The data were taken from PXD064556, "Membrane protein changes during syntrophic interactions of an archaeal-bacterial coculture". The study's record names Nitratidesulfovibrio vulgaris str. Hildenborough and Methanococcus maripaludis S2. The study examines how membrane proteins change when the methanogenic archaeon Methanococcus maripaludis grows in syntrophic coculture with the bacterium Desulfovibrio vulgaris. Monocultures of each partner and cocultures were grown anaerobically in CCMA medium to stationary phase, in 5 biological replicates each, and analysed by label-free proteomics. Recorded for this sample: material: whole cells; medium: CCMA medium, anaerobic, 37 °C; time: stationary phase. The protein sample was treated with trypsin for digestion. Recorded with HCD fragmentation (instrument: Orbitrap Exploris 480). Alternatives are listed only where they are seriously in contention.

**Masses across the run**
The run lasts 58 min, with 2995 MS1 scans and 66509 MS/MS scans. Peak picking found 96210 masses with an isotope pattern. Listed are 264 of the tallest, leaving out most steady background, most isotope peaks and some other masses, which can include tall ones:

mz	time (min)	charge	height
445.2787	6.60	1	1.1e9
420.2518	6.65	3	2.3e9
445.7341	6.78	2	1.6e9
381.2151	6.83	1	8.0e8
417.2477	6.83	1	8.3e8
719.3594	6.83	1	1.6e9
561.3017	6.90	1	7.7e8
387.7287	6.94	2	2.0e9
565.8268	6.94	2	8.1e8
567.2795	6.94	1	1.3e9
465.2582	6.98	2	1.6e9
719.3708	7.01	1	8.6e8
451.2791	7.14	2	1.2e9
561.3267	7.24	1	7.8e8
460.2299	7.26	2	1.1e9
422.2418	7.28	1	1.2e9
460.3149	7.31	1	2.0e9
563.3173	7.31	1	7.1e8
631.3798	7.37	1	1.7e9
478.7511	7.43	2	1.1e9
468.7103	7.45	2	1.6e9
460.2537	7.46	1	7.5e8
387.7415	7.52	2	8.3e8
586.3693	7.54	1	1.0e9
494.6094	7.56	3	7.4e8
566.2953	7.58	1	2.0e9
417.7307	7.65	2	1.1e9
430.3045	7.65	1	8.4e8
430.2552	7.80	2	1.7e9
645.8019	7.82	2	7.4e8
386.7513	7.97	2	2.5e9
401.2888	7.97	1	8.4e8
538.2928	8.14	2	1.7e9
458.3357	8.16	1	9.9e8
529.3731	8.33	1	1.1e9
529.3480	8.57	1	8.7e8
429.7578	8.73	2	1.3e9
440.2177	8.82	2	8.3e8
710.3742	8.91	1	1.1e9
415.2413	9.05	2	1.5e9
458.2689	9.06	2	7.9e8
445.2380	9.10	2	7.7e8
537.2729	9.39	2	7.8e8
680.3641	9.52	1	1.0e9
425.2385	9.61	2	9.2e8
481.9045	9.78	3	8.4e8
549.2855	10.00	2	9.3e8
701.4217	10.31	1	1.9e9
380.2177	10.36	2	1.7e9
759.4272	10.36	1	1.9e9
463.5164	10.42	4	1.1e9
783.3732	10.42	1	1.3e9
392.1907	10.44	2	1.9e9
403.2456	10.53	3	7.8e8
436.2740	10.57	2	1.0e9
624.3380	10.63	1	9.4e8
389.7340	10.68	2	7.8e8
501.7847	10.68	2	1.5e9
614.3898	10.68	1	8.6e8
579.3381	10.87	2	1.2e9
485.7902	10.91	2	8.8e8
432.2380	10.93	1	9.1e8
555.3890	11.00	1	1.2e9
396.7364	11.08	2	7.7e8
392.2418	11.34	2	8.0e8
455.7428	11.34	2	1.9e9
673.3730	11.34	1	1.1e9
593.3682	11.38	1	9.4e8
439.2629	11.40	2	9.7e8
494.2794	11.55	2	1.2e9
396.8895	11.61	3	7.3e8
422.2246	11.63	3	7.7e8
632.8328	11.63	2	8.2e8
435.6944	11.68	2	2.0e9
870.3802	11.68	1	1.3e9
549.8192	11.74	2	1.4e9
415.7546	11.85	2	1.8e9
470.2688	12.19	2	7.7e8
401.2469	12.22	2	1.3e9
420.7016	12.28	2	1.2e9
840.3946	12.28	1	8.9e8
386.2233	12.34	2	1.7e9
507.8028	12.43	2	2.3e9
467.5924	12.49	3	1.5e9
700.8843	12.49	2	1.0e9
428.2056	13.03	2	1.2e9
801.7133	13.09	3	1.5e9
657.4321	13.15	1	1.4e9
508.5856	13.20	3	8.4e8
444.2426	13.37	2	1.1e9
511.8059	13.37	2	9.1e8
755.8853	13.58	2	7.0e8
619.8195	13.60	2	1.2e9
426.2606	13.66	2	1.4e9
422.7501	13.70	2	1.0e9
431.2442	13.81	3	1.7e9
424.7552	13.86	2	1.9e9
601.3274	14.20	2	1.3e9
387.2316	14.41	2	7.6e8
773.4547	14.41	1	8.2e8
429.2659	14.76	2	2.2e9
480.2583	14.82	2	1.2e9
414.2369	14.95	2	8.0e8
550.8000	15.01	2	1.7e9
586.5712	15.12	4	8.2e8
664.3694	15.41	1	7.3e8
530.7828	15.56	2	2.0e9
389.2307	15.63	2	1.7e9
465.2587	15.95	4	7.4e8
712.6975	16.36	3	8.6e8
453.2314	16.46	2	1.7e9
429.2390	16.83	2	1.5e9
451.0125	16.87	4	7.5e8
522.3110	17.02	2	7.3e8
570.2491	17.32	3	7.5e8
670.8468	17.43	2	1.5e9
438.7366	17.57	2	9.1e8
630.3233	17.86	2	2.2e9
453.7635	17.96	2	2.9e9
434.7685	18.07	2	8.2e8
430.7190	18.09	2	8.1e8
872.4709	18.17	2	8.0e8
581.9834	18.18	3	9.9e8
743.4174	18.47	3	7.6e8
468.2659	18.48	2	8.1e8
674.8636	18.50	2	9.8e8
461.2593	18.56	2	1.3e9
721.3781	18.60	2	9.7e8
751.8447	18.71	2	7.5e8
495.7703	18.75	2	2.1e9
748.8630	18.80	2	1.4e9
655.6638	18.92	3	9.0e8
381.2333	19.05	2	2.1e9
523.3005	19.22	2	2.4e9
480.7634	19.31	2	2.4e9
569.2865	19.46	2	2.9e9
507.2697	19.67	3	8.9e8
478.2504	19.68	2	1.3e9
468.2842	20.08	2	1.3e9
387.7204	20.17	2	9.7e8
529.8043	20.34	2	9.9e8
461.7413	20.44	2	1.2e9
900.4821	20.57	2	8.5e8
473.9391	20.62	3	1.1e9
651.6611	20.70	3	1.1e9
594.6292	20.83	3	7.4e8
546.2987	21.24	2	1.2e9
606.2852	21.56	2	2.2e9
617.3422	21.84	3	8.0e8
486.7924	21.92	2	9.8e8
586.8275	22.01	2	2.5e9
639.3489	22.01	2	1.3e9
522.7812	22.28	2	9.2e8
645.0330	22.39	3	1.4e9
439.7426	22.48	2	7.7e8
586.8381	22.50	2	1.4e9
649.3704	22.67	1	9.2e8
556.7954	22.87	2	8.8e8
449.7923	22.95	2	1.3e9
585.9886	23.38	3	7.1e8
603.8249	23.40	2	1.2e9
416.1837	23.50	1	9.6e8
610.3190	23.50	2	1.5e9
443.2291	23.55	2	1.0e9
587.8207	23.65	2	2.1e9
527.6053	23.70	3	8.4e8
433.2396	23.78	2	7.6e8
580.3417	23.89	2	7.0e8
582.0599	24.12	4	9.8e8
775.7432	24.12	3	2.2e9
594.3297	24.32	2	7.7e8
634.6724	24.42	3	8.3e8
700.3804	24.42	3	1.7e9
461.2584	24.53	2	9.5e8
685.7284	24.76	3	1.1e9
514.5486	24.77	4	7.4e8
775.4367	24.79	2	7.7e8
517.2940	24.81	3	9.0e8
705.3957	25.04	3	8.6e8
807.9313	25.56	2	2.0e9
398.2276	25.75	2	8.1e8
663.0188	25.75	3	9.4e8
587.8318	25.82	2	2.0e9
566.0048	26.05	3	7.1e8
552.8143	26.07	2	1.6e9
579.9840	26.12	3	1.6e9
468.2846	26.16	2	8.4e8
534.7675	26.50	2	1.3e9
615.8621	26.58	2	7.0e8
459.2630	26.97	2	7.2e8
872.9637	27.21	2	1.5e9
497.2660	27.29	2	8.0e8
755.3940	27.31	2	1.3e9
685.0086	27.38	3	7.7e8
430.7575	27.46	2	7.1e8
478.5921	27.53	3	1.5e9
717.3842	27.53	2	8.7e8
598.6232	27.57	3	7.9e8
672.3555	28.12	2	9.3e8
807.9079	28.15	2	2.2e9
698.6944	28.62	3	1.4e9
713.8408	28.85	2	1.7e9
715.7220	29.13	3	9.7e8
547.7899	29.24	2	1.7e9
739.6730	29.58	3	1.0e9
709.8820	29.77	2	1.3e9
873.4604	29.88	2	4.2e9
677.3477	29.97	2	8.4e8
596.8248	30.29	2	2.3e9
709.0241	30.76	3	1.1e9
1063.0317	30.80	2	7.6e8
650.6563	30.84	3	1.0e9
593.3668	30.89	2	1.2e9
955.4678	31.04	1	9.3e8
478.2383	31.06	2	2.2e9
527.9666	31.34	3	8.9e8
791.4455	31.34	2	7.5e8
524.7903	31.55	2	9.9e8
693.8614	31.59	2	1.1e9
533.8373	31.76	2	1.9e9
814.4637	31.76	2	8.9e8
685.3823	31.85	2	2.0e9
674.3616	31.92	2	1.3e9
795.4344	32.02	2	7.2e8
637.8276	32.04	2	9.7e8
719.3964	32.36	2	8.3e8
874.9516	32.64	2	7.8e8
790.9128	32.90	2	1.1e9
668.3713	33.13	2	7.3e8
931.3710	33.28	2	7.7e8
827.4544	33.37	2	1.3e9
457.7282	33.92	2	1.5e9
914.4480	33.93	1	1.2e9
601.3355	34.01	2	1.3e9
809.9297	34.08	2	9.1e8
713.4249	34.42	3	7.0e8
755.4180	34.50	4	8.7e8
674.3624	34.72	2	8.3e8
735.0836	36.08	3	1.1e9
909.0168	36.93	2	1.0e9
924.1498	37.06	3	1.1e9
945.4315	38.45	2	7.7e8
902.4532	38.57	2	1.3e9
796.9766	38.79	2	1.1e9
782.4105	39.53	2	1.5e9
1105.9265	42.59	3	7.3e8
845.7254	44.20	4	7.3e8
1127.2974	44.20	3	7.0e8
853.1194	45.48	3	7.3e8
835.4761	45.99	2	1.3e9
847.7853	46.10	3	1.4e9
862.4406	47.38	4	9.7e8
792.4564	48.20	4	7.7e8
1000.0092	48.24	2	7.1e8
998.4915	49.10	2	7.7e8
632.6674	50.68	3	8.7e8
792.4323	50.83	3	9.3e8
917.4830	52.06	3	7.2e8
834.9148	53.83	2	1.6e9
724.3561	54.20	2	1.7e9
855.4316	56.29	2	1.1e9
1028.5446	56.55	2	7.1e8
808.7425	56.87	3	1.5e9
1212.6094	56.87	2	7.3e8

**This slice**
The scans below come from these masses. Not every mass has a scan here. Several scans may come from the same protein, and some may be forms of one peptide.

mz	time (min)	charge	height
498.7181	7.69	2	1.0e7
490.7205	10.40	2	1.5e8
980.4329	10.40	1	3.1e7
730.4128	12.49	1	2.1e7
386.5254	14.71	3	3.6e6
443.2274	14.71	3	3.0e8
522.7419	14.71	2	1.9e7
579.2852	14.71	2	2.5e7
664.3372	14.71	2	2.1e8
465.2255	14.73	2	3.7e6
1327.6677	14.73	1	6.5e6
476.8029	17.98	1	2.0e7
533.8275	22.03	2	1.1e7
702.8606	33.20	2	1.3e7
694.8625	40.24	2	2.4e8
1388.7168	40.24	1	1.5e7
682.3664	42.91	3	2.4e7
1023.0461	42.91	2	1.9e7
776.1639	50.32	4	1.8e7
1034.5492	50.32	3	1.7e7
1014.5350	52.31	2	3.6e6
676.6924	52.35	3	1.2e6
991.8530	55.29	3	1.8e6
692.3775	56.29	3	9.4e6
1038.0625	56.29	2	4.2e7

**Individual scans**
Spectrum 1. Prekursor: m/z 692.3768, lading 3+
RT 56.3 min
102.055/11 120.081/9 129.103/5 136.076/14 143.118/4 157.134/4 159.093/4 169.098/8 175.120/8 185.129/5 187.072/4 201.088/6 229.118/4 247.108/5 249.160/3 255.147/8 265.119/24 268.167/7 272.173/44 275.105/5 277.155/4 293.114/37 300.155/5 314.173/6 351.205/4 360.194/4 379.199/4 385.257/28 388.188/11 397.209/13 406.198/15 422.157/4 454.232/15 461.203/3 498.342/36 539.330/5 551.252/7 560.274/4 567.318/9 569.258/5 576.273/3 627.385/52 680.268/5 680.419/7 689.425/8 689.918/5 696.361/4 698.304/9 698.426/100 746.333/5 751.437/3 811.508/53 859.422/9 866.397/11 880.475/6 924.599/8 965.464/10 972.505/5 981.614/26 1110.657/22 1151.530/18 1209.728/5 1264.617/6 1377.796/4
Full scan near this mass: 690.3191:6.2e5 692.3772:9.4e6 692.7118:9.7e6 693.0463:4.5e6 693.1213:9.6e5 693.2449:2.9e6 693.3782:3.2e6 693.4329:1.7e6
Proposed peptides:
1. EYIYEPAVEGLLAELLPR, 99%
Peak labels: a1+ (102.055); immonium Y (136.076); int LA-CO (157.134); int PA (169.098); y1+ (175.120); int LA (185.129); int EG (187.072); int AE (201.088); int VE (229.118); int YI-CO (249.160); y2-NH3+ (255.147); a2+ (265.119); int PAV (268.167); y2+ (272.173); b2-H2O+ (275.105); int YI (277.155); b2+ (293.114); int AVE (300.155); int LAE (314.173); y3+ (385.257); b3-H2O+ (388.188); int EPAV (397.209); b3+ (406.198); int PAVEG (454.232); int YEPA (461.203); y4+ (498.342); b4-H2O+ (551.252); int PAVEGL (567.318); b4+ (569.258); y5+ (627.385); y6-H2O+ (680.419); b5+ (698.304); y6+ (698.426); y7+ (811.508); b7+ (866.397); y8+ (924.599); b8+ (965.464); y9+ (981.614); y10+ (1110.657); b10+ (1151.530); y11+ (1209.728); b11+ (1264.617)

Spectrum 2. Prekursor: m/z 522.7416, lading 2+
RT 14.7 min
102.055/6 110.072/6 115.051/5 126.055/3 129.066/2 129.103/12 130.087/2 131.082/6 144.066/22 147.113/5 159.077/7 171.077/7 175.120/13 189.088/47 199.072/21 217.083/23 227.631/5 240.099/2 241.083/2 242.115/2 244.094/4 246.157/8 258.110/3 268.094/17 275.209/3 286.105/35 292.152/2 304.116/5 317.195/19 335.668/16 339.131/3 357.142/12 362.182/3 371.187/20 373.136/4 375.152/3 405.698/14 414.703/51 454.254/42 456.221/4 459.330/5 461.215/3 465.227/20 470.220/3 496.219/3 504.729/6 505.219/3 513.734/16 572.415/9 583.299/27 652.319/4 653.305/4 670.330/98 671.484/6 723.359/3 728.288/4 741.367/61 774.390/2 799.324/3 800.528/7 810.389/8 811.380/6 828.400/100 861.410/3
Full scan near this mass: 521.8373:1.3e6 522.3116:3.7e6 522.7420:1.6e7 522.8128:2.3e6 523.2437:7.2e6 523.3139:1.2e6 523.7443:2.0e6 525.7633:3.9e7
Proposed peptides:
1. DTSASEHAAR, 99%
Peak labels: immonium E (102.055); immonium H (110.072); int SA-CO (131.082); int SA (159.077); y1+ (175.120); a2+ (189.088); b2-H2O+ (199.072); b2+ (217.083); y2+ (246.157); b3-H2O+ (286.105); y5++ (292.152); b3+ (304.116); y3+ (317.195); y6++ (335.668); b4-H2O+ (357.142); y7-H2O++ (362.182); y7++ (371.187); b4+ (375.152); y8-H2O++ (405.698); y8++ (414.703); y4+ (454.254); y9-H2O++ (456.221); y9++ (465.227); prec-H2O++ (513.734); y5+ (583.299); y6-H2O+ (652.319); y6-NH3+ (653.305); y6+ (670.330); y7-H2O+ (723.359); b7+ (728.288); y7+ (741.367); b8+ (799.324); y8-H2O+ (810.389); y8-NH3+ (811.380); y8+ (828.400)

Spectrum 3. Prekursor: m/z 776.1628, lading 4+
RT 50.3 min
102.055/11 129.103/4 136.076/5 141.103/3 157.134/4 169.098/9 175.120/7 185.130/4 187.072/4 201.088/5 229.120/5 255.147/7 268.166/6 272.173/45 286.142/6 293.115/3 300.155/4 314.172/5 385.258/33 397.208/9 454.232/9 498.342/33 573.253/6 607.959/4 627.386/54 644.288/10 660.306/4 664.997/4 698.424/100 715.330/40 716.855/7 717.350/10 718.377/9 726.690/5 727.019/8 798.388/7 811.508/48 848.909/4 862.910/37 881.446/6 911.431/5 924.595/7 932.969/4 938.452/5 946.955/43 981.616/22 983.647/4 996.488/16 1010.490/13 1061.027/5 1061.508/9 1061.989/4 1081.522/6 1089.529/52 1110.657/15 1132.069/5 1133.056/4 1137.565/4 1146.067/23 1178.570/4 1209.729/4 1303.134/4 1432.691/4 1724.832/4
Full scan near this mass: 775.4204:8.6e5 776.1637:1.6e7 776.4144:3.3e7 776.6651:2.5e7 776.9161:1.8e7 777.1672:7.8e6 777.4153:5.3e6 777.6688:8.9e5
Relative to scan 1, this peptide measures about 1026.51 Da heavier. Shared peaks include that scan's y4+, y5+, y6+, y7+, y8+, y9+, y10+ and y11+. Moved by the same mass: scan 1's b3+ to 1432.691 (b13+ here).
Proposed peptides:
1. KDEAEAAPSKEYIYEPAVEGLLAELLPR, 99%
Peak labels: immonium E (102.055); immonium Y (136.076); int AP-CO (141.103); int LA-CO (157.134); int AP (169.098); y1+ (175.120); int LA (185.130); int EG (187.072); int EA (201.088); int VE (229.120); y2-NH3+ (255.147); int PAV (268.166); y2+ (272.173); int VEG (286.142); int EY (293.115); int AVE (300.155); int LAE (314.172); y3+ (385.258); int EPAV (397.208); int PAVEG (454.232); y4+ (498.342); b5+ (573.253); b16+++ (607.959); y5+ (627.386); b6+ (644.288); b12++ (660.306); y6+ (698.424); b7+ (715.330); b13++ (716.855); b13++ isotope (717.350); int PSKEYI (718.377); b20+++ (726.690); b20+++ isotope (727.019); b14++ (798.388); y7+ (811.508); b15++ (862.910); b16++ (911.431); y8+ (924.595); b17++ (946.955); y9+ (981.616); b18++ (996.488); b10-NH3+ (1010.490); b20++ (1089.529); y10+ (1110.657); b21++ (1146.067); y11+ (1209.729); b13+ (1432.691)

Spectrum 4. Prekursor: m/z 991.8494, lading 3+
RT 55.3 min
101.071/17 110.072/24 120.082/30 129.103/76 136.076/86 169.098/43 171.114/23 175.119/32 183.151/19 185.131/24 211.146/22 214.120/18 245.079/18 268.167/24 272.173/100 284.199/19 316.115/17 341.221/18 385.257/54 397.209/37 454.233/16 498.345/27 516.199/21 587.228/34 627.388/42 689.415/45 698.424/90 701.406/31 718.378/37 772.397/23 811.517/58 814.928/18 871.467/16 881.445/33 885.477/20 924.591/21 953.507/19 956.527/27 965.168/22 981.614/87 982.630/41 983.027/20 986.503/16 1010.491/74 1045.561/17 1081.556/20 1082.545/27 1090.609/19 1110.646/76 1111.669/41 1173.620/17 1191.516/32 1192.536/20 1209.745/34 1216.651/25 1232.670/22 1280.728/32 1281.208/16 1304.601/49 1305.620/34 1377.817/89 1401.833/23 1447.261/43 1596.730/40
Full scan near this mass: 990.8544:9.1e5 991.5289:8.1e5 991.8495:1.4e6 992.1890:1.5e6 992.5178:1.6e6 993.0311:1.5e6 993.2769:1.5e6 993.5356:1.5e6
Against scan 3, this peptide measures about 128.10 Da lighter. Shared peaks include scan 3's y3+, y4+, y5+, y6+, y7+, y8+, y9+ and y10+. Moved by the same mass: that scan's b6+ to 516.199 (b5+ here), b7+ to 587.228 (b6+ here), b13+ to 1304.601 (b12+ here).
Proposed peptides:
1. DEAEAAPSKEYIYEPAVEGLLAELLPR, 99%
Peak labels: immonium Y (136.076); int AP (169.098); int AV (171.114); y1+ (175.119); int LP-CO (183.151); int LA (185.131); int LP (211.146); b2+ (245.079); int PAV (268.167); y2+ (272.173); int GLL (284.199); b3+ (316.115); y3+ (385.257); int EPAV (397.209); int PAVEG (454.233); y4+ (498.345); b5+ (516.199); b6+ (587.228); y5+ (627.388); y13++ (689.415); y6+ (698.424); int PSKEYI (718.378); y7+ (811.517); y8+ (924.591); y26+++ (953.507); y9+ (981.614); y10+ (1110.646); b11+ (1191.516); b12+ (1304.601); y13+ (1377.817); b14+ (1596.730)

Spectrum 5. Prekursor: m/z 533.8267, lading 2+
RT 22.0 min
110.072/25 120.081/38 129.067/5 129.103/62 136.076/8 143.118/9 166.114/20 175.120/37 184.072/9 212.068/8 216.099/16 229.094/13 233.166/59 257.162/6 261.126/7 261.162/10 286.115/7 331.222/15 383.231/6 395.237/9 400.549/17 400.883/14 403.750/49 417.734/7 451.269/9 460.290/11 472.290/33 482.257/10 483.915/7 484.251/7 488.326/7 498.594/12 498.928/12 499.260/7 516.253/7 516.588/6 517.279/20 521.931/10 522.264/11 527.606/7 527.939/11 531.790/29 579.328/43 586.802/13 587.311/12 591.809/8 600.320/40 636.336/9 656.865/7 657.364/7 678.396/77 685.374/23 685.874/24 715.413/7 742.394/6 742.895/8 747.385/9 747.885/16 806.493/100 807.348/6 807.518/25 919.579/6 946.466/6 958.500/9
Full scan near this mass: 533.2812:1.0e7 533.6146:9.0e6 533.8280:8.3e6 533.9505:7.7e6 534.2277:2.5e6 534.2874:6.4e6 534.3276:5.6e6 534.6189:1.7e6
Proposed peptides:
1. FIKVQIYR, 99%
Peak labels: immonium F (120.081); immonium Y (136.076); y1+ (175.120); a2+ (233.166); b2+ (261.162); y6-NH3++ (395.237); y6++ (403.750); y3+ (451.269); y7++ (460.290); b4+ (488.326); y4+ (579.328); y5+ (678.396); y6+ (806.493); y7+ (919.579)

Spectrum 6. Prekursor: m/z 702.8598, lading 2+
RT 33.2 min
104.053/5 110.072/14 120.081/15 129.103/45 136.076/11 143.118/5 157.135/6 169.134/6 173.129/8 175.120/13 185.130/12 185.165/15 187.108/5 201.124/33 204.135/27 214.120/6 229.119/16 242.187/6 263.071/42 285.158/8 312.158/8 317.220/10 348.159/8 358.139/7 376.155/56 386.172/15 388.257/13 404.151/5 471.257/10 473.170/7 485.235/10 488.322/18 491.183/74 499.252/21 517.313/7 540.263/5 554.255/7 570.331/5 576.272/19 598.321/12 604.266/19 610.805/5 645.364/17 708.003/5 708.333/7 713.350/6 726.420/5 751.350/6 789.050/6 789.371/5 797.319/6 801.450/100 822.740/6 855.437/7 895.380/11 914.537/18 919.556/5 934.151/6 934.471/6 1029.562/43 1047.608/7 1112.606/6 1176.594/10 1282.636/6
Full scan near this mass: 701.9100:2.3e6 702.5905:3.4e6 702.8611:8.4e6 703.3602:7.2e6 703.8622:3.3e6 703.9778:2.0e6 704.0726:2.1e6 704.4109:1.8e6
Proposed peptides:
1. DLM[+15.9949]DIVGGAEALKG, 99%
Peak labels: immonium M (104.053); int AL-CO (157.135); int AL (185.130); y2-NH3+ (187.108); a2+ (201.124); y2+ (204.135); int VGG (214.120); b2+ (229.119); int LK (242.187); int M[+15.9949]D (263.071); int VGGA (285.158); b3-CH4SO+ (312.158); y3+ (317.220); a3+ (348.159); b3+ (376.155); y4+ (388.257); b4-H2O+ (473.170); b4+ (491.183); y6-H2O+ (570.331); a5+ (576.272); b5+ (604.266); y7+ (645.364); y9+ (801.450); y10+ (914.537); y11+ (1029.562); y12-CH4SO+ (1112.606); y12+ (1176.594)

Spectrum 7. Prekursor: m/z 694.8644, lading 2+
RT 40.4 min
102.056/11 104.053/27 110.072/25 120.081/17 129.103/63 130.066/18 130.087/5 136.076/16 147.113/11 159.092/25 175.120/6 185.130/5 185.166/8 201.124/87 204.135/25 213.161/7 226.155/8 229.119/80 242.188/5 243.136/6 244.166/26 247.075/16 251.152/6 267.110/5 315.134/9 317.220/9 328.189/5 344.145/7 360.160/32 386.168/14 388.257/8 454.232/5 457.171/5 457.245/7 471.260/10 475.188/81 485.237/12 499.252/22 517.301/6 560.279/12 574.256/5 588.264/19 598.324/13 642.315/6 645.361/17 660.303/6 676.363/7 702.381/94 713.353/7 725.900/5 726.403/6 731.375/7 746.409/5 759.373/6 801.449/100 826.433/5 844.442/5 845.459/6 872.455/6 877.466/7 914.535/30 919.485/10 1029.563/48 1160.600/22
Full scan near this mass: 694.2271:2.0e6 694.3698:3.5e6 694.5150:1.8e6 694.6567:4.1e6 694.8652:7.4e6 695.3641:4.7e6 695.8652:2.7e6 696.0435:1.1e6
Relative to scan 6, this peptide measures about 15.99 Da lighter. Recurring here: scan 6's b2+, y2+, y3+, y4+, y7+, y9+, y10+ and y11+. Shifted by that mass: scan 6's b3+ to 360.160, b4+ to 475.188, y12+ to 1160.600.
Proposed peptides:
1. DLMDIVGGAEALKG, 99%
Peak labels: immonium E (102.056); immonium M (104.053); int AL (185.130); int IV-CO (185.166); a2+ (201.124); y2+ (204.135); int IV (213.161); b2+ (229.119); int LK (242.188); int MD (247.075); int GGAE (315.134); y3+ (317.220); int DIV (328.189); b3+ (360.160); y4+ (388.257); b4+ (475.188); y5+ (517.301); y7+ (645.361); y8+ (702.381); y9+ (801.449); y10+ (914.535); y11+ (1029.563); y12+ (1160.600)

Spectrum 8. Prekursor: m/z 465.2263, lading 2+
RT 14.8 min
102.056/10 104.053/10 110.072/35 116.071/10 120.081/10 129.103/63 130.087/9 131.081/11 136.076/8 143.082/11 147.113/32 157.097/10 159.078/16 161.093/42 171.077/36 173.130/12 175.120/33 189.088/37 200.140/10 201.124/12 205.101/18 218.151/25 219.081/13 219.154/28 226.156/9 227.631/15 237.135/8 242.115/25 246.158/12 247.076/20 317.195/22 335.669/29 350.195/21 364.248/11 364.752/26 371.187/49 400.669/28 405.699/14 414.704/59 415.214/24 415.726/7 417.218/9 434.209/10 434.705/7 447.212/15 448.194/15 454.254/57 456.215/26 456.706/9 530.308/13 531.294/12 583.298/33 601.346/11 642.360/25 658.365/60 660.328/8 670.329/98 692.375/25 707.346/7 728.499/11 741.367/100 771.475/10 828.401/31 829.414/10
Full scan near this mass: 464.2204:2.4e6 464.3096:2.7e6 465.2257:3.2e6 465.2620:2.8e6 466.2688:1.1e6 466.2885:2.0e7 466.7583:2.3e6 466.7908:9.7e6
Compared with scan 2, this peptide measures about 115.03 Da lighter. The two peak together, so the shorter may have broken off the longer in the ion source. Shared peaks include that scan's y4+, y5+, y6+, y6++, y7+, y7++, y8+ and y8++. Moved by the same mass: scan 2's b3+ to 189.088 (b2+ here).
Proposed peptides:
1. TSASEHAAR, 99%
Peak labels: immonium E (102.056); immonium H (110.072); int SA-CO (131.081); int AA (143.082); int SA (159.078); a2+ (161.093); b2-H2O+ (171.077); y1+ (175.120); b2+ (189.088); y4++ (227.631); b3-H2O+ (242.115); y2+ (246.158); y3+ (317.195); y6++ (335.669); y7++ (371.187); y8-H2O++ (405.699); y8++ (414.704); y4+ (454.254); y5+ (583.298); y6+ (670.329); y7+ (741.367); y8+ (828.401)

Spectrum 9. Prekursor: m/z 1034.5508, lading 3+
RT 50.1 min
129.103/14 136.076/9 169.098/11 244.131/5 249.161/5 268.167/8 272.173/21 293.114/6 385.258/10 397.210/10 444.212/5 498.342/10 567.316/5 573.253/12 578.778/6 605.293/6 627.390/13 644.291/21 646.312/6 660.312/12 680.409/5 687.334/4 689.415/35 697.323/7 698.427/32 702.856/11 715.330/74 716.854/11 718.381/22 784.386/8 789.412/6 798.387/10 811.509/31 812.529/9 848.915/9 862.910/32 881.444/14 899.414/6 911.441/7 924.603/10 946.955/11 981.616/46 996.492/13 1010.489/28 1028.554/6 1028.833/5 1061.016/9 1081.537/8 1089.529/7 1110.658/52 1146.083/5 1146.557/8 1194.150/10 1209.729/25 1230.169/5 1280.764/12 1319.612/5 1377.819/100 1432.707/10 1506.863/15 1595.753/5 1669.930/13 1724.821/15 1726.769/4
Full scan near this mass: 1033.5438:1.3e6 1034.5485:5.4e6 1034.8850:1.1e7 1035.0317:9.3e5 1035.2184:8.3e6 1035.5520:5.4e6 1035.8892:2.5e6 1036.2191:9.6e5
Same neutral mass as scan 3, in a different charge state and at about the same time. Recurring here: that scan's y4+, y5+, y6+, y7+, y8+, y9+, y10+ and y11+.
Proposed peptides:
1. KDEAEAAPSKEYIYEPAVEGLLAELLPR, 99%
Peak labels: immonium Y (136.076); int AP (169.098); b2+ (244.131); int PAV (268.167); y2+ (272.173); int EY (293.114); y3+ (385.258); int EPAV (397.210); b4+ (444.212); y4+ (498.342); int PAVEGL (567.316); b5+ (573.253); b11++ (578.778); int PSKEY (605.293); y5+ (627.390); b6+ (644.291); b12++ (660.312); y6-H2O+ (680.409); a7+ (687.334); y13++ (689.415); b7-H2O+ (697.323); y6+ (698.427); b7+ (715.330); b13++ (716.854); int PSKEYI (718.381); b14++ (798.387); y7+ (811.509); b15++ (862.910); b9+ (899.414); b16++ (911.441); y8+ (924.603); b17++ (946.955); y9+ (981.616); b18++ (996.492); b10-NH3+ (1010.489); prec-H2O+++ (1028.554); b19++ (1061.016); b20++ (1089.529); y10+ (1110.658); y21++ (1194.150); y11+ (1209.729); y12+ (1280.764); b12+ (1319.612); y13+ (1377.819); b13+ (1432.707); y14+ (1506.863); b14+ (1595.753); y15+ (1669.930); b15+ (1724.821)

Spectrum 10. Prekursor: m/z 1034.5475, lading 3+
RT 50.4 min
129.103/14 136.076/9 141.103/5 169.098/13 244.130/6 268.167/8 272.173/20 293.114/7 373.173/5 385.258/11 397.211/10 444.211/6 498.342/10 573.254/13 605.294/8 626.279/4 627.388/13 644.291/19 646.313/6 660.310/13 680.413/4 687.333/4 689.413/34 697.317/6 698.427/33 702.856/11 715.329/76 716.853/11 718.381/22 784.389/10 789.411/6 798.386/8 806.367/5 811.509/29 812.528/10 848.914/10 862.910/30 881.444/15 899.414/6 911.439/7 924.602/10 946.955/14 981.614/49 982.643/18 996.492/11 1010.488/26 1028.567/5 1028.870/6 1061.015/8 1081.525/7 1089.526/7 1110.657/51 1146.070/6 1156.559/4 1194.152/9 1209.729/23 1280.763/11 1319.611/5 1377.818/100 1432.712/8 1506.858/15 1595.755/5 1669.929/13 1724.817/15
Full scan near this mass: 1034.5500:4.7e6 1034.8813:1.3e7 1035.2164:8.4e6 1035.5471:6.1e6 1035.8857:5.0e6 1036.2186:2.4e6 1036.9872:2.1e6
The same neutral mass as scan 3, at another charge and at about the same time. Shared peaks include that scan's y4+, y5+, y6+, y7+, y8+, y9+, y10+ and y11+.
Proposed peptides:
1. KDEAEAAPSKEYIYEPAVEGLLAELLPR, 99%
Peak labels: immonium Y (136.076); int AP-CO (141.103); int AP (169.098); b2+ (244.130); int PAV (268.167); y2+ (272.173); int EY (293.114); b3+ (373.173); y3+ (385.258); int EPAV (397.211); b4+ (444.211); y4+ (498.342); b5+ (573.254); int PSKEY (605.294); b6-H2O+ (626.279); y5+ (627.388); b6+ (644.291); b12++ (660.310); y6-H2O+ (680.413); a7+ (687.333); y13++ (689.413); b7-H2O+ (697.317); y6+ (698.427); b7+ (715.329); b13++ (716.853); int PSKEYI (718.381); b14++ (798.386); y7+ (811.509); b15++ (862.910); b9+ (899.414); b16++ (911.439); y8+ (924.602); b17++ (946.955); y9+ (981.614); b18++ (996.492); b10-NH3+ (1010.488); prec-NH3+++ (1028.870); b19++ (1061.015); b20++ (1089.526); y10+ (1110.657); b21++ (1146.070); b11+ (1156.559); y21++ (1194.152); y11+ (1209.729); y12+ (1280.763); b12+ (1319.611); y13+ (1377.818); b13+ (1432.712); y14+ (1506.858); b14+ (1595.755); y15+ (1669.929); b15+ (1724.817)

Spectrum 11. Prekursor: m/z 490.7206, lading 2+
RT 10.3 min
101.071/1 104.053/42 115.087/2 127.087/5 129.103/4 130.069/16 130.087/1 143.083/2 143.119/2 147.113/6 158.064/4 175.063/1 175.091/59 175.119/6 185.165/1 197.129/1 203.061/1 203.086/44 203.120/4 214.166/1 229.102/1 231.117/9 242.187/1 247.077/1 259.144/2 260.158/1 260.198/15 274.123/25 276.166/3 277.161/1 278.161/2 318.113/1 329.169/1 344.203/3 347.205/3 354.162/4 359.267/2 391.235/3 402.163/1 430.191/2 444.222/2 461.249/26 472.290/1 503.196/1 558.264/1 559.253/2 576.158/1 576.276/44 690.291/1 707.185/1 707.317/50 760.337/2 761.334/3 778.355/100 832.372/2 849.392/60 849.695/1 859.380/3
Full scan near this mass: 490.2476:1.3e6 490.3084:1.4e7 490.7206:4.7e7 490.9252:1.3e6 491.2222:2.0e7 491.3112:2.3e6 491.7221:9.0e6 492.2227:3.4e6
Proposed peptides:
1. MAAMDNATR, 99%
Peak labels: immonium M (104.053); int AA-CO (115.087); int AA (143.083); a2+ (175.091); y1+ (175.119); b2+ (203.086); int MD (247.077); y2-NH3+ (259.144); b3+ (274.123); y2+ (276.166); int AMD (318.113); y3+ (347.205); y6++ (354.162); int DNAT (402.163); y4-NH3+ (444.222); y4+ (461.249); y5-H2O+ (558.264); y5-NH3+ (559.253); y5+ (576.276); y6-NH3+ (690.291); y6+ (707.317); y7-H2O+ (760.337); y7-NH3+ (761.334); y7+ (778.355); y8-NH3+ (832.372); y8+ (849.392)

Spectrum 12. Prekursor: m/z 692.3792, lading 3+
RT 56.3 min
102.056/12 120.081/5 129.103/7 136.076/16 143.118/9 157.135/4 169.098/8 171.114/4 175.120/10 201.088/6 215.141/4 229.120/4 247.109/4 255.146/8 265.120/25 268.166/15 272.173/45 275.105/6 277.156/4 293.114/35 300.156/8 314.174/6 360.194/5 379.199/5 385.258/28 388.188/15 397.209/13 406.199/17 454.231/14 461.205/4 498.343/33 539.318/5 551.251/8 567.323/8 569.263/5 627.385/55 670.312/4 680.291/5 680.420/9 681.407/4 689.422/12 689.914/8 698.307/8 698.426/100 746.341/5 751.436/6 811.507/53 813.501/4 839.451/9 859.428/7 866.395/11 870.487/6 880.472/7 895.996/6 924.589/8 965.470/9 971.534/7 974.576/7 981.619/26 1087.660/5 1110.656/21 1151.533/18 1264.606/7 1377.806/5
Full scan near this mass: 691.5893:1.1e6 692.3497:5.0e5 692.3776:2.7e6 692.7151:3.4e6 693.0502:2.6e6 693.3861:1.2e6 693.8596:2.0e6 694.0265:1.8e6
The same precursor as scan 1 and at about the same time. Recurring here: scan 1's y3+, y4+, y5+, y6+, y7+, y8+, y9+ and y10+.
Proposed peptides:
1. EYIYEPAVEGLLAELLPR, 99%
Peak labels: a1+ (102.056); immonium Y (136.076); int AV-CO (143.118); int PA (169.098); int AV (171.114); y1+ (175.120); int AE (201.088); int VE (229.120); y2-NH3+ (255.146); a2+ (265.120); int PAV (268.166); y2+ (272.173); b2-H2O+ (275.105); int YI (277.156); b2+ (293.114); int AVE (300.156); int LAE (314.174); y3+ (385.258); b3-H2O+ (388.188); int EPAV (397.209); b3+ (406.199); int PAVEG (454.231); int YEPA (461.205); y4+ (498.343); b4-H2O+ (551.251); b4+ (569.263); y5+ (627.385); a5+ (670.312); b5-H2O+ (680.291); b5+ (698.307); y6+ (698.426); y7+ (811.507); b7+ (866.395); y8+ (924.589); b8+ (965.470); y9+ (981.619); y10+ (1110.656); b10+ (1151.533); b11+ (1264.606); y13+ (1377.806)

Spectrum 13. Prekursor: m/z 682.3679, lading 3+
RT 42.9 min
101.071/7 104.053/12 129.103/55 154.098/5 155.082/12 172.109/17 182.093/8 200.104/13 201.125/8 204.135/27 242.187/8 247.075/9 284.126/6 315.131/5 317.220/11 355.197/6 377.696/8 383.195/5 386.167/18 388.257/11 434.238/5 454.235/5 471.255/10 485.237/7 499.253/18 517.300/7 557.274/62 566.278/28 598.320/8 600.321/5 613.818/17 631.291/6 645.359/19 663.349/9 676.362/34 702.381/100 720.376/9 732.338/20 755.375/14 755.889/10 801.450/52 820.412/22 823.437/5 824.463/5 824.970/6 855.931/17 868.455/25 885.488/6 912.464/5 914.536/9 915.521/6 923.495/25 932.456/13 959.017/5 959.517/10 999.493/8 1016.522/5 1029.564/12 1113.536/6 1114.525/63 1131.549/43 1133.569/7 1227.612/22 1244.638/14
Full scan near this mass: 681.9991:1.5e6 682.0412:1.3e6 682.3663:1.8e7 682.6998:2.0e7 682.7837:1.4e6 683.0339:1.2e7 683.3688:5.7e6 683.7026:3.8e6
Relative to scan 7, this peptide measures about 656.37 Da heavier. The peaks in common include scan 7's y3+, y4+, y5+, y7+, y8+, y9+, y10+ and y11+. Moved by the same mass: that scan's b2+ to 885.488 (b8+ here), b3+ to 1016.522 (b9+ here), b4+ to 1131.549 (b10+ here).
Proposed peptides:
1. QASITRDLMDIVGGAEALKG, 99%
Peak labels: a1+ (101.071); immonium M (104.053); a2+ (172.109); b2-H2O+ (182.093); b2+ (200.104); int SI (201.125); y2+ (204.135); int LK (242.187); int MD (247.075); int GGAE (315.131); y3+ (317.220); b7-H2O++ (377.696); b4-NH3+ (383.195); y4+ (388.257); b8-H2O++ (434.238); y5+ (517.300); b10-H2O++ (557.274); b10++ (566.278); b11-H2O++ (613.818); y7+ (645.359); b12-H2O++ (663.349); prec-H2O+++ (676.362); y8+ (702.381); b14-H2O++ (720.376); b7-NH3+ (755.375); b15-H2O++ (755.889); y9+ (801.450); b16-H2O++ (820.412); y16++ (823.437); b17-H2O++ (855.931); b8-NH3+ (868.455); b8+ (885.488); y10+ (914.536); y18++ (923.495); y19++ (959.017); y19++ isotope (959.517); b9-NH3+ (999.493); b9+ (1016.522); y11+ (1029.564); b10-H2O+ (1113.536); b10-NH3+ (1114.525); b10+ (1131.549); b11-NH3+ (1227.612); b11+ (1244.638)

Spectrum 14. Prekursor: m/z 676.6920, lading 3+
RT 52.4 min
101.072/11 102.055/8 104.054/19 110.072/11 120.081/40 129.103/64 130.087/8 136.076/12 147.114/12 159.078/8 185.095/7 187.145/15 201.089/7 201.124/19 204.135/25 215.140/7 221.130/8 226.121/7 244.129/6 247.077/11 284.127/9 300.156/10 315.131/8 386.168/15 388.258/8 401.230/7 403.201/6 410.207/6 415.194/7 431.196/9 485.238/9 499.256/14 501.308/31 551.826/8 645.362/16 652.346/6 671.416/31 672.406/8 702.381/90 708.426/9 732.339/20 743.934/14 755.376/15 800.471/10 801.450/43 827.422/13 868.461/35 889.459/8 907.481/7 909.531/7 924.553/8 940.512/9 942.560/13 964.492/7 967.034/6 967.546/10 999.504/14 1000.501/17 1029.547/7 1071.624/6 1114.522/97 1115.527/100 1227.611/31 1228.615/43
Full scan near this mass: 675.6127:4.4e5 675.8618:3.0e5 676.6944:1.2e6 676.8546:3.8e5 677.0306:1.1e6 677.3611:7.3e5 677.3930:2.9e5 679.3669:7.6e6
Compared with scan 13, this peptide measures about 17.03 Da lighter. The peaks in common include that scan's y2+, y4+, y7+, y8+ and y9+. Shifted by that mass: that scan's b8+ to 868.461, b9+ to 999.504, b10+ to 1114.522, b11+ to 1227.611.
Proposed peptides:
1. [-17.0265]-QASITRDLMDIVGGAEALKG, 90%
Peak labels: immonium Q (101.072); immonium E (102.055); immonium M (104.054); y2+ (204.135); int GGAE (315.131); y4+ (388.258); y9++ (401.230); y7+ (645.362); y8+ (702.381); b7+ (755.376); y9+ (801.450); b8+ (868.461); b9+ (999.504); b9+ isotope (1000.501); b10+ (1114.522); b10+ isotope (1115.527); b11+ (1227.611); b11+ isotope (1228.615)
Apparently also in the isolation window: SAQQLGELLFGTLGLPTVGK/3 at m/z 677.05, with y1+ (147.114); b2+ (159.078); b4+ (415.194); y5+ (501.308); y7+ (671.416); b9+ (940.512)

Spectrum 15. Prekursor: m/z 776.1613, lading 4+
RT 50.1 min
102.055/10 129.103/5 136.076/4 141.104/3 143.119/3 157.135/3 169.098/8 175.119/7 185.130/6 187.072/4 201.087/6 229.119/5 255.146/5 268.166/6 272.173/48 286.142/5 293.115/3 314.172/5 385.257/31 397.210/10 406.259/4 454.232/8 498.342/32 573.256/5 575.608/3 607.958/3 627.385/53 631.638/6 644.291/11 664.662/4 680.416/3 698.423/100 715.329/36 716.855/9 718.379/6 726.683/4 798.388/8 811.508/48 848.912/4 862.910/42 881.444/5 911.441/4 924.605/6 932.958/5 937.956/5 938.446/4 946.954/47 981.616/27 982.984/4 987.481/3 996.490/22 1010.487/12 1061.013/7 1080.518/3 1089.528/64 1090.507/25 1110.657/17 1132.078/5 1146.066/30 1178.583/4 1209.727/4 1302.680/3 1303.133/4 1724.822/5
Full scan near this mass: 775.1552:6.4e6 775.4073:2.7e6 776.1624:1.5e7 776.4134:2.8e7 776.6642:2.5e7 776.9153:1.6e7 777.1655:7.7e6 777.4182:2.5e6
Same neutral mass as scan 10, at another charge and at about the same time. Shared peaks include that scan's y3+, y4+, y5+, y6+, y7+, y9+, y10+ and y11+.
Proposed peptides:
1. KDEAEAAPSKEYIYEPAVEGLLAELLPR, 99%
Peak labels: immonium E (102.055); immonium Y (136.076); int AP-CO (141.104); int LA-CO (157.135); int AP (169.098); y1+ (175.119); int LA (185.130); int EG (187.072); int EA (201.087); int VE (229.119); y2-NH3+ (255.146); int PAV (268.166); y2+ (272.173); int VEG (286.142); int EY (293.115); int LAE (314.172); y3+ (385.257); int EPAV (397.210); y7++ (406.259); int PAVEG (454.232); y4+ (498.342); b5+ (573.256); b15+++ (575.608); b16+++ (607.958); y5+ (627.385); b17+++ (631.638); b6+ (644.291); b18+++ (664.662); y6-H2O+ (680.416); y6+ (698.423); b7+ (715.329); b13++ (716.855); int PSKEYI (718.379); b20+++ (726.683); b14++ (798.388); y7+ (811.508); b15++ (862.910); b16++ (911.441); b17-H2O++ (937.956); b17-NH3++ (938.446); b17++ (946.954); y9+ (981.616); b18-H2O++ (987.481); b18++ (996.490); b10-NH3+ (1010.487); b19++ (1061.013); b20-H2O++ (1080.518); b20++ (1089.528); y10+ (1110.657); b21++ (1146.066); y11+ (1209.727); b15+ (1724.822)

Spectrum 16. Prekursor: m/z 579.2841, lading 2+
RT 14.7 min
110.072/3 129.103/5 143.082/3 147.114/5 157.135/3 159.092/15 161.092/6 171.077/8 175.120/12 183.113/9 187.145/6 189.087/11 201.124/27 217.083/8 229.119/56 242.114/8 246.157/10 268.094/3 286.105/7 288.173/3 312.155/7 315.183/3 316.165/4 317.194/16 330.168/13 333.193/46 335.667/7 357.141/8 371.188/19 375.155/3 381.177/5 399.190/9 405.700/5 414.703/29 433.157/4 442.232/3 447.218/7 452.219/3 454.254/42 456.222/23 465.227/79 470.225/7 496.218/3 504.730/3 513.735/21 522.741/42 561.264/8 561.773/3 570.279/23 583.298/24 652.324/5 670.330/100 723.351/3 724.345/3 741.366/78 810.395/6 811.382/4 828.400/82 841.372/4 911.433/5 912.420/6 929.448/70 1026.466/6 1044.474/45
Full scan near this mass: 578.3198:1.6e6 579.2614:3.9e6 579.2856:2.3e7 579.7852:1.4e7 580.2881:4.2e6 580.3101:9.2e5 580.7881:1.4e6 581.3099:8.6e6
Relative to scan 2, the neutral mass is about 113.09 Da heavier. The two peak together, so the shorter may have broken off the longer in the ion source. Shared peaks include that scan's y5+, y6+, y6++, y7+, y7++, y8+, y8++ and y9++. Shifted by that mass: scan 2's b2+ to 330.168 (b3+ here), b7+ to 841.372 (b8+ here).
Proposed peptides:
1. LDTSASEHAAR, 99%
Peak labels: immonium H (110.072); int AA (143.082); int TS-CO (161.092); int TS-H2O (171.077); y1+ (175.120); int TS (189.087); a2+ (201.124); int DT (217.083); b2+ (229.119); y2+ (246.157); b3-H2O+ (312.155); y3+ (317.194); b3+ (330.168); y6++ (335.667); y7++ (371.188); int DTSA (375.155); b4-H2O+ (399.190); y8-H2O++ (405.700); y8++ (414.703); y4+ (454.254); y9-H2O++ (456.222); y9++ (465.227); b5-H2O+ (470.225); y10-H2O++ (513.735); y10++ (522.741); prec-H2O++ (570.279); y5+ (583.298); y6-H2O+ (652.324); y6+ (670.330); y7-H2O+ (723.351); y7-NH3+ (724.345); y7+ (741.366); y8-H2O+ (810.395); y8+ (828.400); b8+ (841.372); y9-H2O+ (911.433); y9+ (929.448); y10-H2O+ (1026.466); y10+ (1044.474)

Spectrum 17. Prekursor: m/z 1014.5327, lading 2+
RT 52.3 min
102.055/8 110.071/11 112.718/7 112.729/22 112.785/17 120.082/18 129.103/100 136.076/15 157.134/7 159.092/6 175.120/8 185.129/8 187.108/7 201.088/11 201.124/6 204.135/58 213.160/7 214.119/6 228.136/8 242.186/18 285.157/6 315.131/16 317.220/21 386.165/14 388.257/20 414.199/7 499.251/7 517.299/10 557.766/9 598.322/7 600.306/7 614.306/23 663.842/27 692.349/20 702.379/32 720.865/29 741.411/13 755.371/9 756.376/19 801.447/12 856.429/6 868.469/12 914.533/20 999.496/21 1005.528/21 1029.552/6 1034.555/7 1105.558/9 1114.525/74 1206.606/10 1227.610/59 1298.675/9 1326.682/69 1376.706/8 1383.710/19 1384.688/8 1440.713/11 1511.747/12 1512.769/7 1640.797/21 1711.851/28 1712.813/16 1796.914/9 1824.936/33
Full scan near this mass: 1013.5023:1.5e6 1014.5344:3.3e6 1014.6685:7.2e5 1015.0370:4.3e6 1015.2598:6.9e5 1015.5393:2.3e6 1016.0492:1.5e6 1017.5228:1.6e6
Same neutral mass as scan 14, in a different charge state and at about the same time. Recurring here: that scan's b7+, b9+, b10+, b11+, y2+, y4+, y8+ and y9+.
Proposed peptides:
1. [-17.0265]-QASITRDLMDIVGGAEALKG, 99%
Peak labels: immonium E (102.055); int AL-CO (157.134); int AL (185.129); y2-NH3+ (187.108); int AE (201.088); int SI (201.124); y2+ (204.135); int IV (213.160); int VGG (214.119); int LK (242.186); int VGGA (285.157); int GGAE (315.131); y3+ (317.220); y4+ (388.257); y5+ (517.299); b10++ (557.766); b11++ (614.306); b12++ (663.842); b13++ (692.349); y8+ (702.379); b14++ (720.865); b7+ (755.371); b15++ (756.376); y9+ (801.447); b17++ (856.429); y10+ (914.533); b9+ (999.496); prec-H2O++ (1005.528); y11+ (1029.552); b10+ (1114.525); b11+ (1227.610); a12+ (1298.675); b12+ (1326.682); b13+ (1383.710); b14+ (1440.713); b15+ (1511.747); b16+ (1640.797); b17+ (1711.851); b18+ (1824.936)

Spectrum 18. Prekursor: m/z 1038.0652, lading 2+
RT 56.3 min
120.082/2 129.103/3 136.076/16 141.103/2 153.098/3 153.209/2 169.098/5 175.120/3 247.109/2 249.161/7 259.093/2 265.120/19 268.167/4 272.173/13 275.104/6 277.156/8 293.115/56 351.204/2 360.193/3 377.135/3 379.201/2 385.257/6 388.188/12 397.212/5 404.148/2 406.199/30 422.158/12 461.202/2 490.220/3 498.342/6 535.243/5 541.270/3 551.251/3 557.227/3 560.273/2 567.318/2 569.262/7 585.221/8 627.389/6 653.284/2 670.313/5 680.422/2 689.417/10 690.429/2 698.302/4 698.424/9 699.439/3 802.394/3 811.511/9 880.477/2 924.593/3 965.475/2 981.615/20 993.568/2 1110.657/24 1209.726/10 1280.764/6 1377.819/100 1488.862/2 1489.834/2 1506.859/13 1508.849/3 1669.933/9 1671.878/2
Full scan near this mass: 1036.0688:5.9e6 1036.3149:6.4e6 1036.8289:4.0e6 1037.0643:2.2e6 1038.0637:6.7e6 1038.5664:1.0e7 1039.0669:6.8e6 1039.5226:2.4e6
The same neutral mass as scan 12, at another charge and at about the same time. Recurring here: that scan's y4+, y5+, y6+, y7+, y8+, y9+, y10+ and y13+.
Proposed peptides:
1. EYIYEPAVEGLLAELLPR, 99%
Peak labels: immonium Y (136.076); int PA-CO (141.103); int PA (169.098); y1+ (175.120); int YI-CO (249.161); a2+ (265.120); int PAV (268.167); y2+ (272.173); b2-H2O+ (275.104); int YI (277.156); b2+ (293.115); y3+ (385.257); b3-H2O+ (388.188); int EPAV (397.212); b3+ (406.199); y4+ (498.342); a4+ (541.270); b4-H2O+ (551.251); int PAVEGL (567.318); b4+ (569.262); y5+ (627.389); a5+ (670.313); y13++ (689.417); b5+ (698.302); y6+ (698.424); y7+ (811.511); y8+ (924.593); b8+ (965.475); y9+ (981.615); y10+ (1110.657); y11+ (1209.726); y12+ (1280.764); y13+ (1377.819); y14-H2O+ (1488.862); y14-NH3+ (1489.834); y14+ (1506.859); y15+ (1669.933)

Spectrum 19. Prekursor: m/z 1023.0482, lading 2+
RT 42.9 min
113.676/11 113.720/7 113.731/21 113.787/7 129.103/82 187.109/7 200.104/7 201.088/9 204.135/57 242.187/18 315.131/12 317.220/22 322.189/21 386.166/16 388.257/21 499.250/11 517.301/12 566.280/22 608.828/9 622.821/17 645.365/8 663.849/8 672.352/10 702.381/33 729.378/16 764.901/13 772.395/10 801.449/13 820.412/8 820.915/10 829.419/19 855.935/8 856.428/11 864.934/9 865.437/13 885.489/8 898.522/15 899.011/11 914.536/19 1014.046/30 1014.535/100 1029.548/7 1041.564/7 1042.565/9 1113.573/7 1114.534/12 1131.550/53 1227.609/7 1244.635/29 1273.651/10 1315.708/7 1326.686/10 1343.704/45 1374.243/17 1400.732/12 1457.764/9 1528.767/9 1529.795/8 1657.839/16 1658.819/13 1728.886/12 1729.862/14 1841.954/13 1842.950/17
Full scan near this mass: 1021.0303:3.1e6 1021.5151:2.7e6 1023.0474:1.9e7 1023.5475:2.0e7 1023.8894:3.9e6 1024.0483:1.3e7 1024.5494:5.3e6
Same neutral mass as scan 13, in a different charge state and at about the same time. The peaks in common include that scan's y2+, y3+, y4+, y5+, y7+, y8+, y9+ and y10+.
Proposed peptides:
1. QASITRDLMDIVGGAEALKG, 99%
Peak labels: y2-NH3+ (187.109); b2+ (200.104); int AE (201.088); y2+ (204.135); int LK (242.187); int GGAE (315.131); y3+ (317.220); y4+ (388.257); y5+ (517.301); b10++ (566.280); b11++ (622.821); y7+ (645.365); b12-NH3++ (663.849); b12++ (672.352); y8+ (702.381); b14++ (729.378); b15++ (764.901); b7+ (772.395); y9+ (801.449); b16-H2O++ (820.412); b16-NH3++ (820.915); b16++ (829.419); b17-H2O++ (855.935); b17-NH3++ (856.428); b17++ (864.934); b17++ isotope (865.437); b8+ (885.489); y10+ (914.536); prec-H2O++ (1014.046); prec-NH3++ (1014.535); b10-NH3+ (1114.534); b10+ (1131.550); b11-NH3+ (1227.609); b11+ (1244.635); a12+ (1315.708); b12-NH3+ (1326.686); b12+ (1343.704); b13+ (1400.732); b14+ (1457.764); b16+ (1657.839); b18+ (1841.954); b18+ isotope (1842.950)

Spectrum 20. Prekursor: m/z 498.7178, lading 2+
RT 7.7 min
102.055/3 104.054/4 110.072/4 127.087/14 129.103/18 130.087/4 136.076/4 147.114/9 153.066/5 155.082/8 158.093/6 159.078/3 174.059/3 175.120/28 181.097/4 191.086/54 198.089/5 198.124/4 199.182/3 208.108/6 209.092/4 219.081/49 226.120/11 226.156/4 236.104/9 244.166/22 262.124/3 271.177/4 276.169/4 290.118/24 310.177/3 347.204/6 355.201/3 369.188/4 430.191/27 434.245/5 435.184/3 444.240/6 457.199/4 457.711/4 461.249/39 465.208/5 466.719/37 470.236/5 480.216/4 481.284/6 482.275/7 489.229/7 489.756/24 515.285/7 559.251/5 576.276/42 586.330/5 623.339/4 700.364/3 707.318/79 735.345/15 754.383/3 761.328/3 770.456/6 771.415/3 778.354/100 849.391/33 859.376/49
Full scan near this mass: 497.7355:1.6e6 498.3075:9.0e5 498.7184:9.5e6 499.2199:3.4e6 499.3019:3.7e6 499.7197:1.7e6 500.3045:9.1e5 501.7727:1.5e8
Relative to scan 11, this peptide measures about 15.99 Da heavier. Recurring here: that scan's y1+, y2+, y3+, y4+, y5+, y6+, y7+ and y8+. Moved by the same mass: scan 11's b2+ to 219.081, b3+ to 290.118.
Proposed peptides:
1. M[+15.9949]AAMDNATR, 99%
Peak labels: immonium M (104.054); b2-CH4SO+ (155.082); y1-NH3+ (158.093); y1+ (175.120); a2+ (191.086); b2+ (219.081); b3-CH4SO+ (226.120); a3+ (262.124); y2+ (276.169); b3+ (290.118); y3+ (347.204); y4+ (461.249); prec-CH4SO++ (466.719); y5-NH3+ (559.251); y5+ (576.276); y6+ (707.318); y7-NH3+ (761.328); y7+ (778.354); y8+ (849.391)

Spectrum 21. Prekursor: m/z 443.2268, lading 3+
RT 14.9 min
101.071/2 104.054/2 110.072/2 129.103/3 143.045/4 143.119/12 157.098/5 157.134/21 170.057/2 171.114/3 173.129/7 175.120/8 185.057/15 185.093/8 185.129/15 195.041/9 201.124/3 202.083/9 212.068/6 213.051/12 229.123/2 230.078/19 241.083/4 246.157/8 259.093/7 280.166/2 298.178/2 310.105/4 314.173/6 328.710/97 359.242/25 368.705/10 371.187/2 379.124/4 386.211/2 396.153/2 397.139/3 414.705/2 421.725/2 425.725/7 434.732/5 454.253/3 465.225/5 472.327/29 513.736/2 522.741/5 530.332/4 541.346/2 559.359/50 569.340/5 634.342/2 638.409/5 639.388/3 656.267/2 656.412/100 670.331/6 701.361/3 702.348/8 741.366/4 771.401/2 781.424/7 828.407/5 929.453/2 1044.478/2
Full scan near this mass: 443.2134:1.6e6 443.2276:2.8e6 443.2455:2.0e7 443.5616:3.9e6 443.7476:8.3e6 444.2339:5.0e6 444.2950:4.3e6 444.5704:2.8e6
Against scan 16, this peptide measures about 170.10 Da heavier. The two peak together, so the shorter may have broken off the longer in the ion source. Shared peaks include that scan's y7+, y7++, y8+, y8++, y9+, y9++, y10+ and y10++.
Proposed peptides:
1. GLLDTSASEHAAR, 90%
Peak labels: immonium H (110.072); a2+ (143.119); b2+ (171.114); y1+ (175.120); y2+ (246.157); y7++ (371.187); y8++ (414.705); y4+ (454.253); y9++ (465.225); y10-H2O++ (513.736); y10++ (522.741); y6+ (670.331); y7+ (741.366); y8+ (828.407); y9+ (929.453); y10+ (1044.478)
Apparently also in the isolation window: DNPSIIAR/2 at m/z 443.25, with b2+ (230.078); y3+ (359.242); y4+ (472.327); y5+ (559.359); y6+ (656.412)

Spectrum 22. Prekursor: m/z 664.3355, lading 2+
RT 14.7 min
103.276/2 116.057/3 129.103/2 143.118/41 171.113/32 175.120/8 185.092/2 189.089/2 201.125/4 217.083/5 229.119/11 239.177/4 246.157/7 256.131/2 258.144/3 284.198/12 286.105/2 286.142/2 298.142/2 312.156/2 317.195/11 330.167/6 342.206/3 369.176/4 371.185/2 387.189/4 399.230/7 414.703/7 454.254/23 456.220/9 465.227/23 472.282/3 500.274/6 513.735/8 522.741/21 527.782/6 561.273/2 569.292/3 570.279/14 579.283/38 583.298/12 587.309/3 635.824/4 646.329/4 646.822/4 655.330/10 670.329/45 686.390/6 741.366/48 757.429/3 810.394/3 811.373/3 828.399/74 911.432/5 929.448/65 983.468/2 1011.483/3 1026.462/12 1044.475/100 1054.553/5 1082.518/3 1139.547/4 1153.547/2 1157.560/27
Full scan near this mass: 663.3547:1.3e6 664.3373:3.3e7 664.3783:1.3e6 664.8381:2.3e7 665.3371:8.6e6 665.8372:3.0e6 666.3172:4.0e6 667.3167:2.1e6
Same neutral mass as scan 21, in a different charge state and at about the same time. Recurring here: scan 21's y7+, y7++, y8+, y8++, y9+, y9++, y10+ and y10++.
Proposed peptides:
1. GLLDTSASEHAAR, 99%
Peak labels: a2+ (143.118); b2+ (171.113); y1+ (175.120); int TS (189.089); int LD-CO (201.125); int DT (217.083); int LD (229.119); y2+ (246.157); b3+ (284.198); int LDT-H2O (312.156); y3+ (317.195); int LDT (330.167); int LLD (342.206); y7++ (371.185); y8++ (414.703); y4+ (454.254); y9-H2O++ (456.220); y9++ (465.227); a5+ (472.282); b5+ (500.274); y10-H2O++ (513.735); y10++ (522.741); b6-H2O+ (569.292); y11-H2O++ (570.279); y11++ (579.283); y5+ (583.298); b6+ (587.309); y12++ (635.824); prec-H2O++ (655.330); y6+ (670.329); y7+ (741.366); y8-H2O+ (810.394); y8-NH3+ (811.373); y8+ (828.399); y9-H2O+ (911.432); y9+ (929.448); b10+ (1011.483); y10-H2O+ (1026.462); y10+ (1044.475); b11+ (1082.518); y11-H2O+ (1139.547); b12+ (1153.547); y11+ (1157.560)

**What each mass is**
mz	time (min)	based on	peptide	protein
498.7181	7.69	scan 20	M[+15.9949]AAMDNATR	atpG
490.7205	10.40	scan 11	MAAMDNATR	atpG
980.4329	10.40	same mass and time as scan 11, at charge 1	MAAMDNATR	atpG
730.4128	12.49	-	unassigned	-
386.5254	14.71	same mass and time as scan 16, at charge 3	LDTSASEHAAR	atpG
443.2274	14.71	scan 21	GLLDTSASEHAAR	atpG
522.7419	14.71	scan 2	DTSASEHAAR	atpG
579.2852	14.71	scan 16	LDTSASEHAAR	atpG
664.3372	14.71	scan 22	GLLDTSASEHAAR	atpG
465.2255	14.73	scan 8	TSASEHAAR	atpG
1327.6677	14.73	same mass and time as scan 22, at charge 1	GLLDTSASEHAAR	atpG
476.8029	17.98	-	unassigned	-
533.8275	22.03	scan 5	FIKVQIYR	atpG
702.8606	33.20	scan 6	DLM[+15.9949]DIVGGAEALKG	atpG
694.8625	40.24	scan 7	DLMDIVGGAEALKG	atpG
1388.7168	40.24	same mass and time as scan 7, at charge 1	DLMDIVGGAEALKG	atpG
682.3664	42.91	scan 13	QASITRDLMDIVGGAEALKG	atpG
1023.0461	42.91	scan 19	QASITRDLMDIVGGAEALKG	atpG
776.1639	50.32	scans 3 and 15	KDEAEAAPSKEYIYEPAVEGLLAELLPR	atpG
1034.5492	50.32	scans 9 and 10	KDEAEAAPSKEYIYEPAVEGLLAELLPR	atpG
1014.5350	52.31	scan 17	[-17.0265]-QASITRDLMDIVGGAEALKG	atpG
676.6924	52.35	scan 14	[-17.0265]-QASITRDLMDIVGGAEALKG	atpG
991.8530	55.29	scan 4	DEAEAAPSKEYIYEPAVEGLLAELLPR	atpG
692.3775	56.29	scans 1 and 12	EYIYEPAVEGLLAELLPR	atpG
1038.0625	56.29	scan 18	EYIYEPAVEGLLAELLPR	atpG

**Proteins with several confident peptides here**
- Scans 1, 2, 3, 4, 5, 6, 7, 8, 9, 10, 11, 12, 13, 14, 15, 16, 17, 18, 19, 20, 21 and 22: 11 peptides of ATP synthase gamma chain (atpG, Q72E03, Nitratidesulfovibrio vulgaris). These scans cover residues 197-254 and 272-291 of its 291 residues.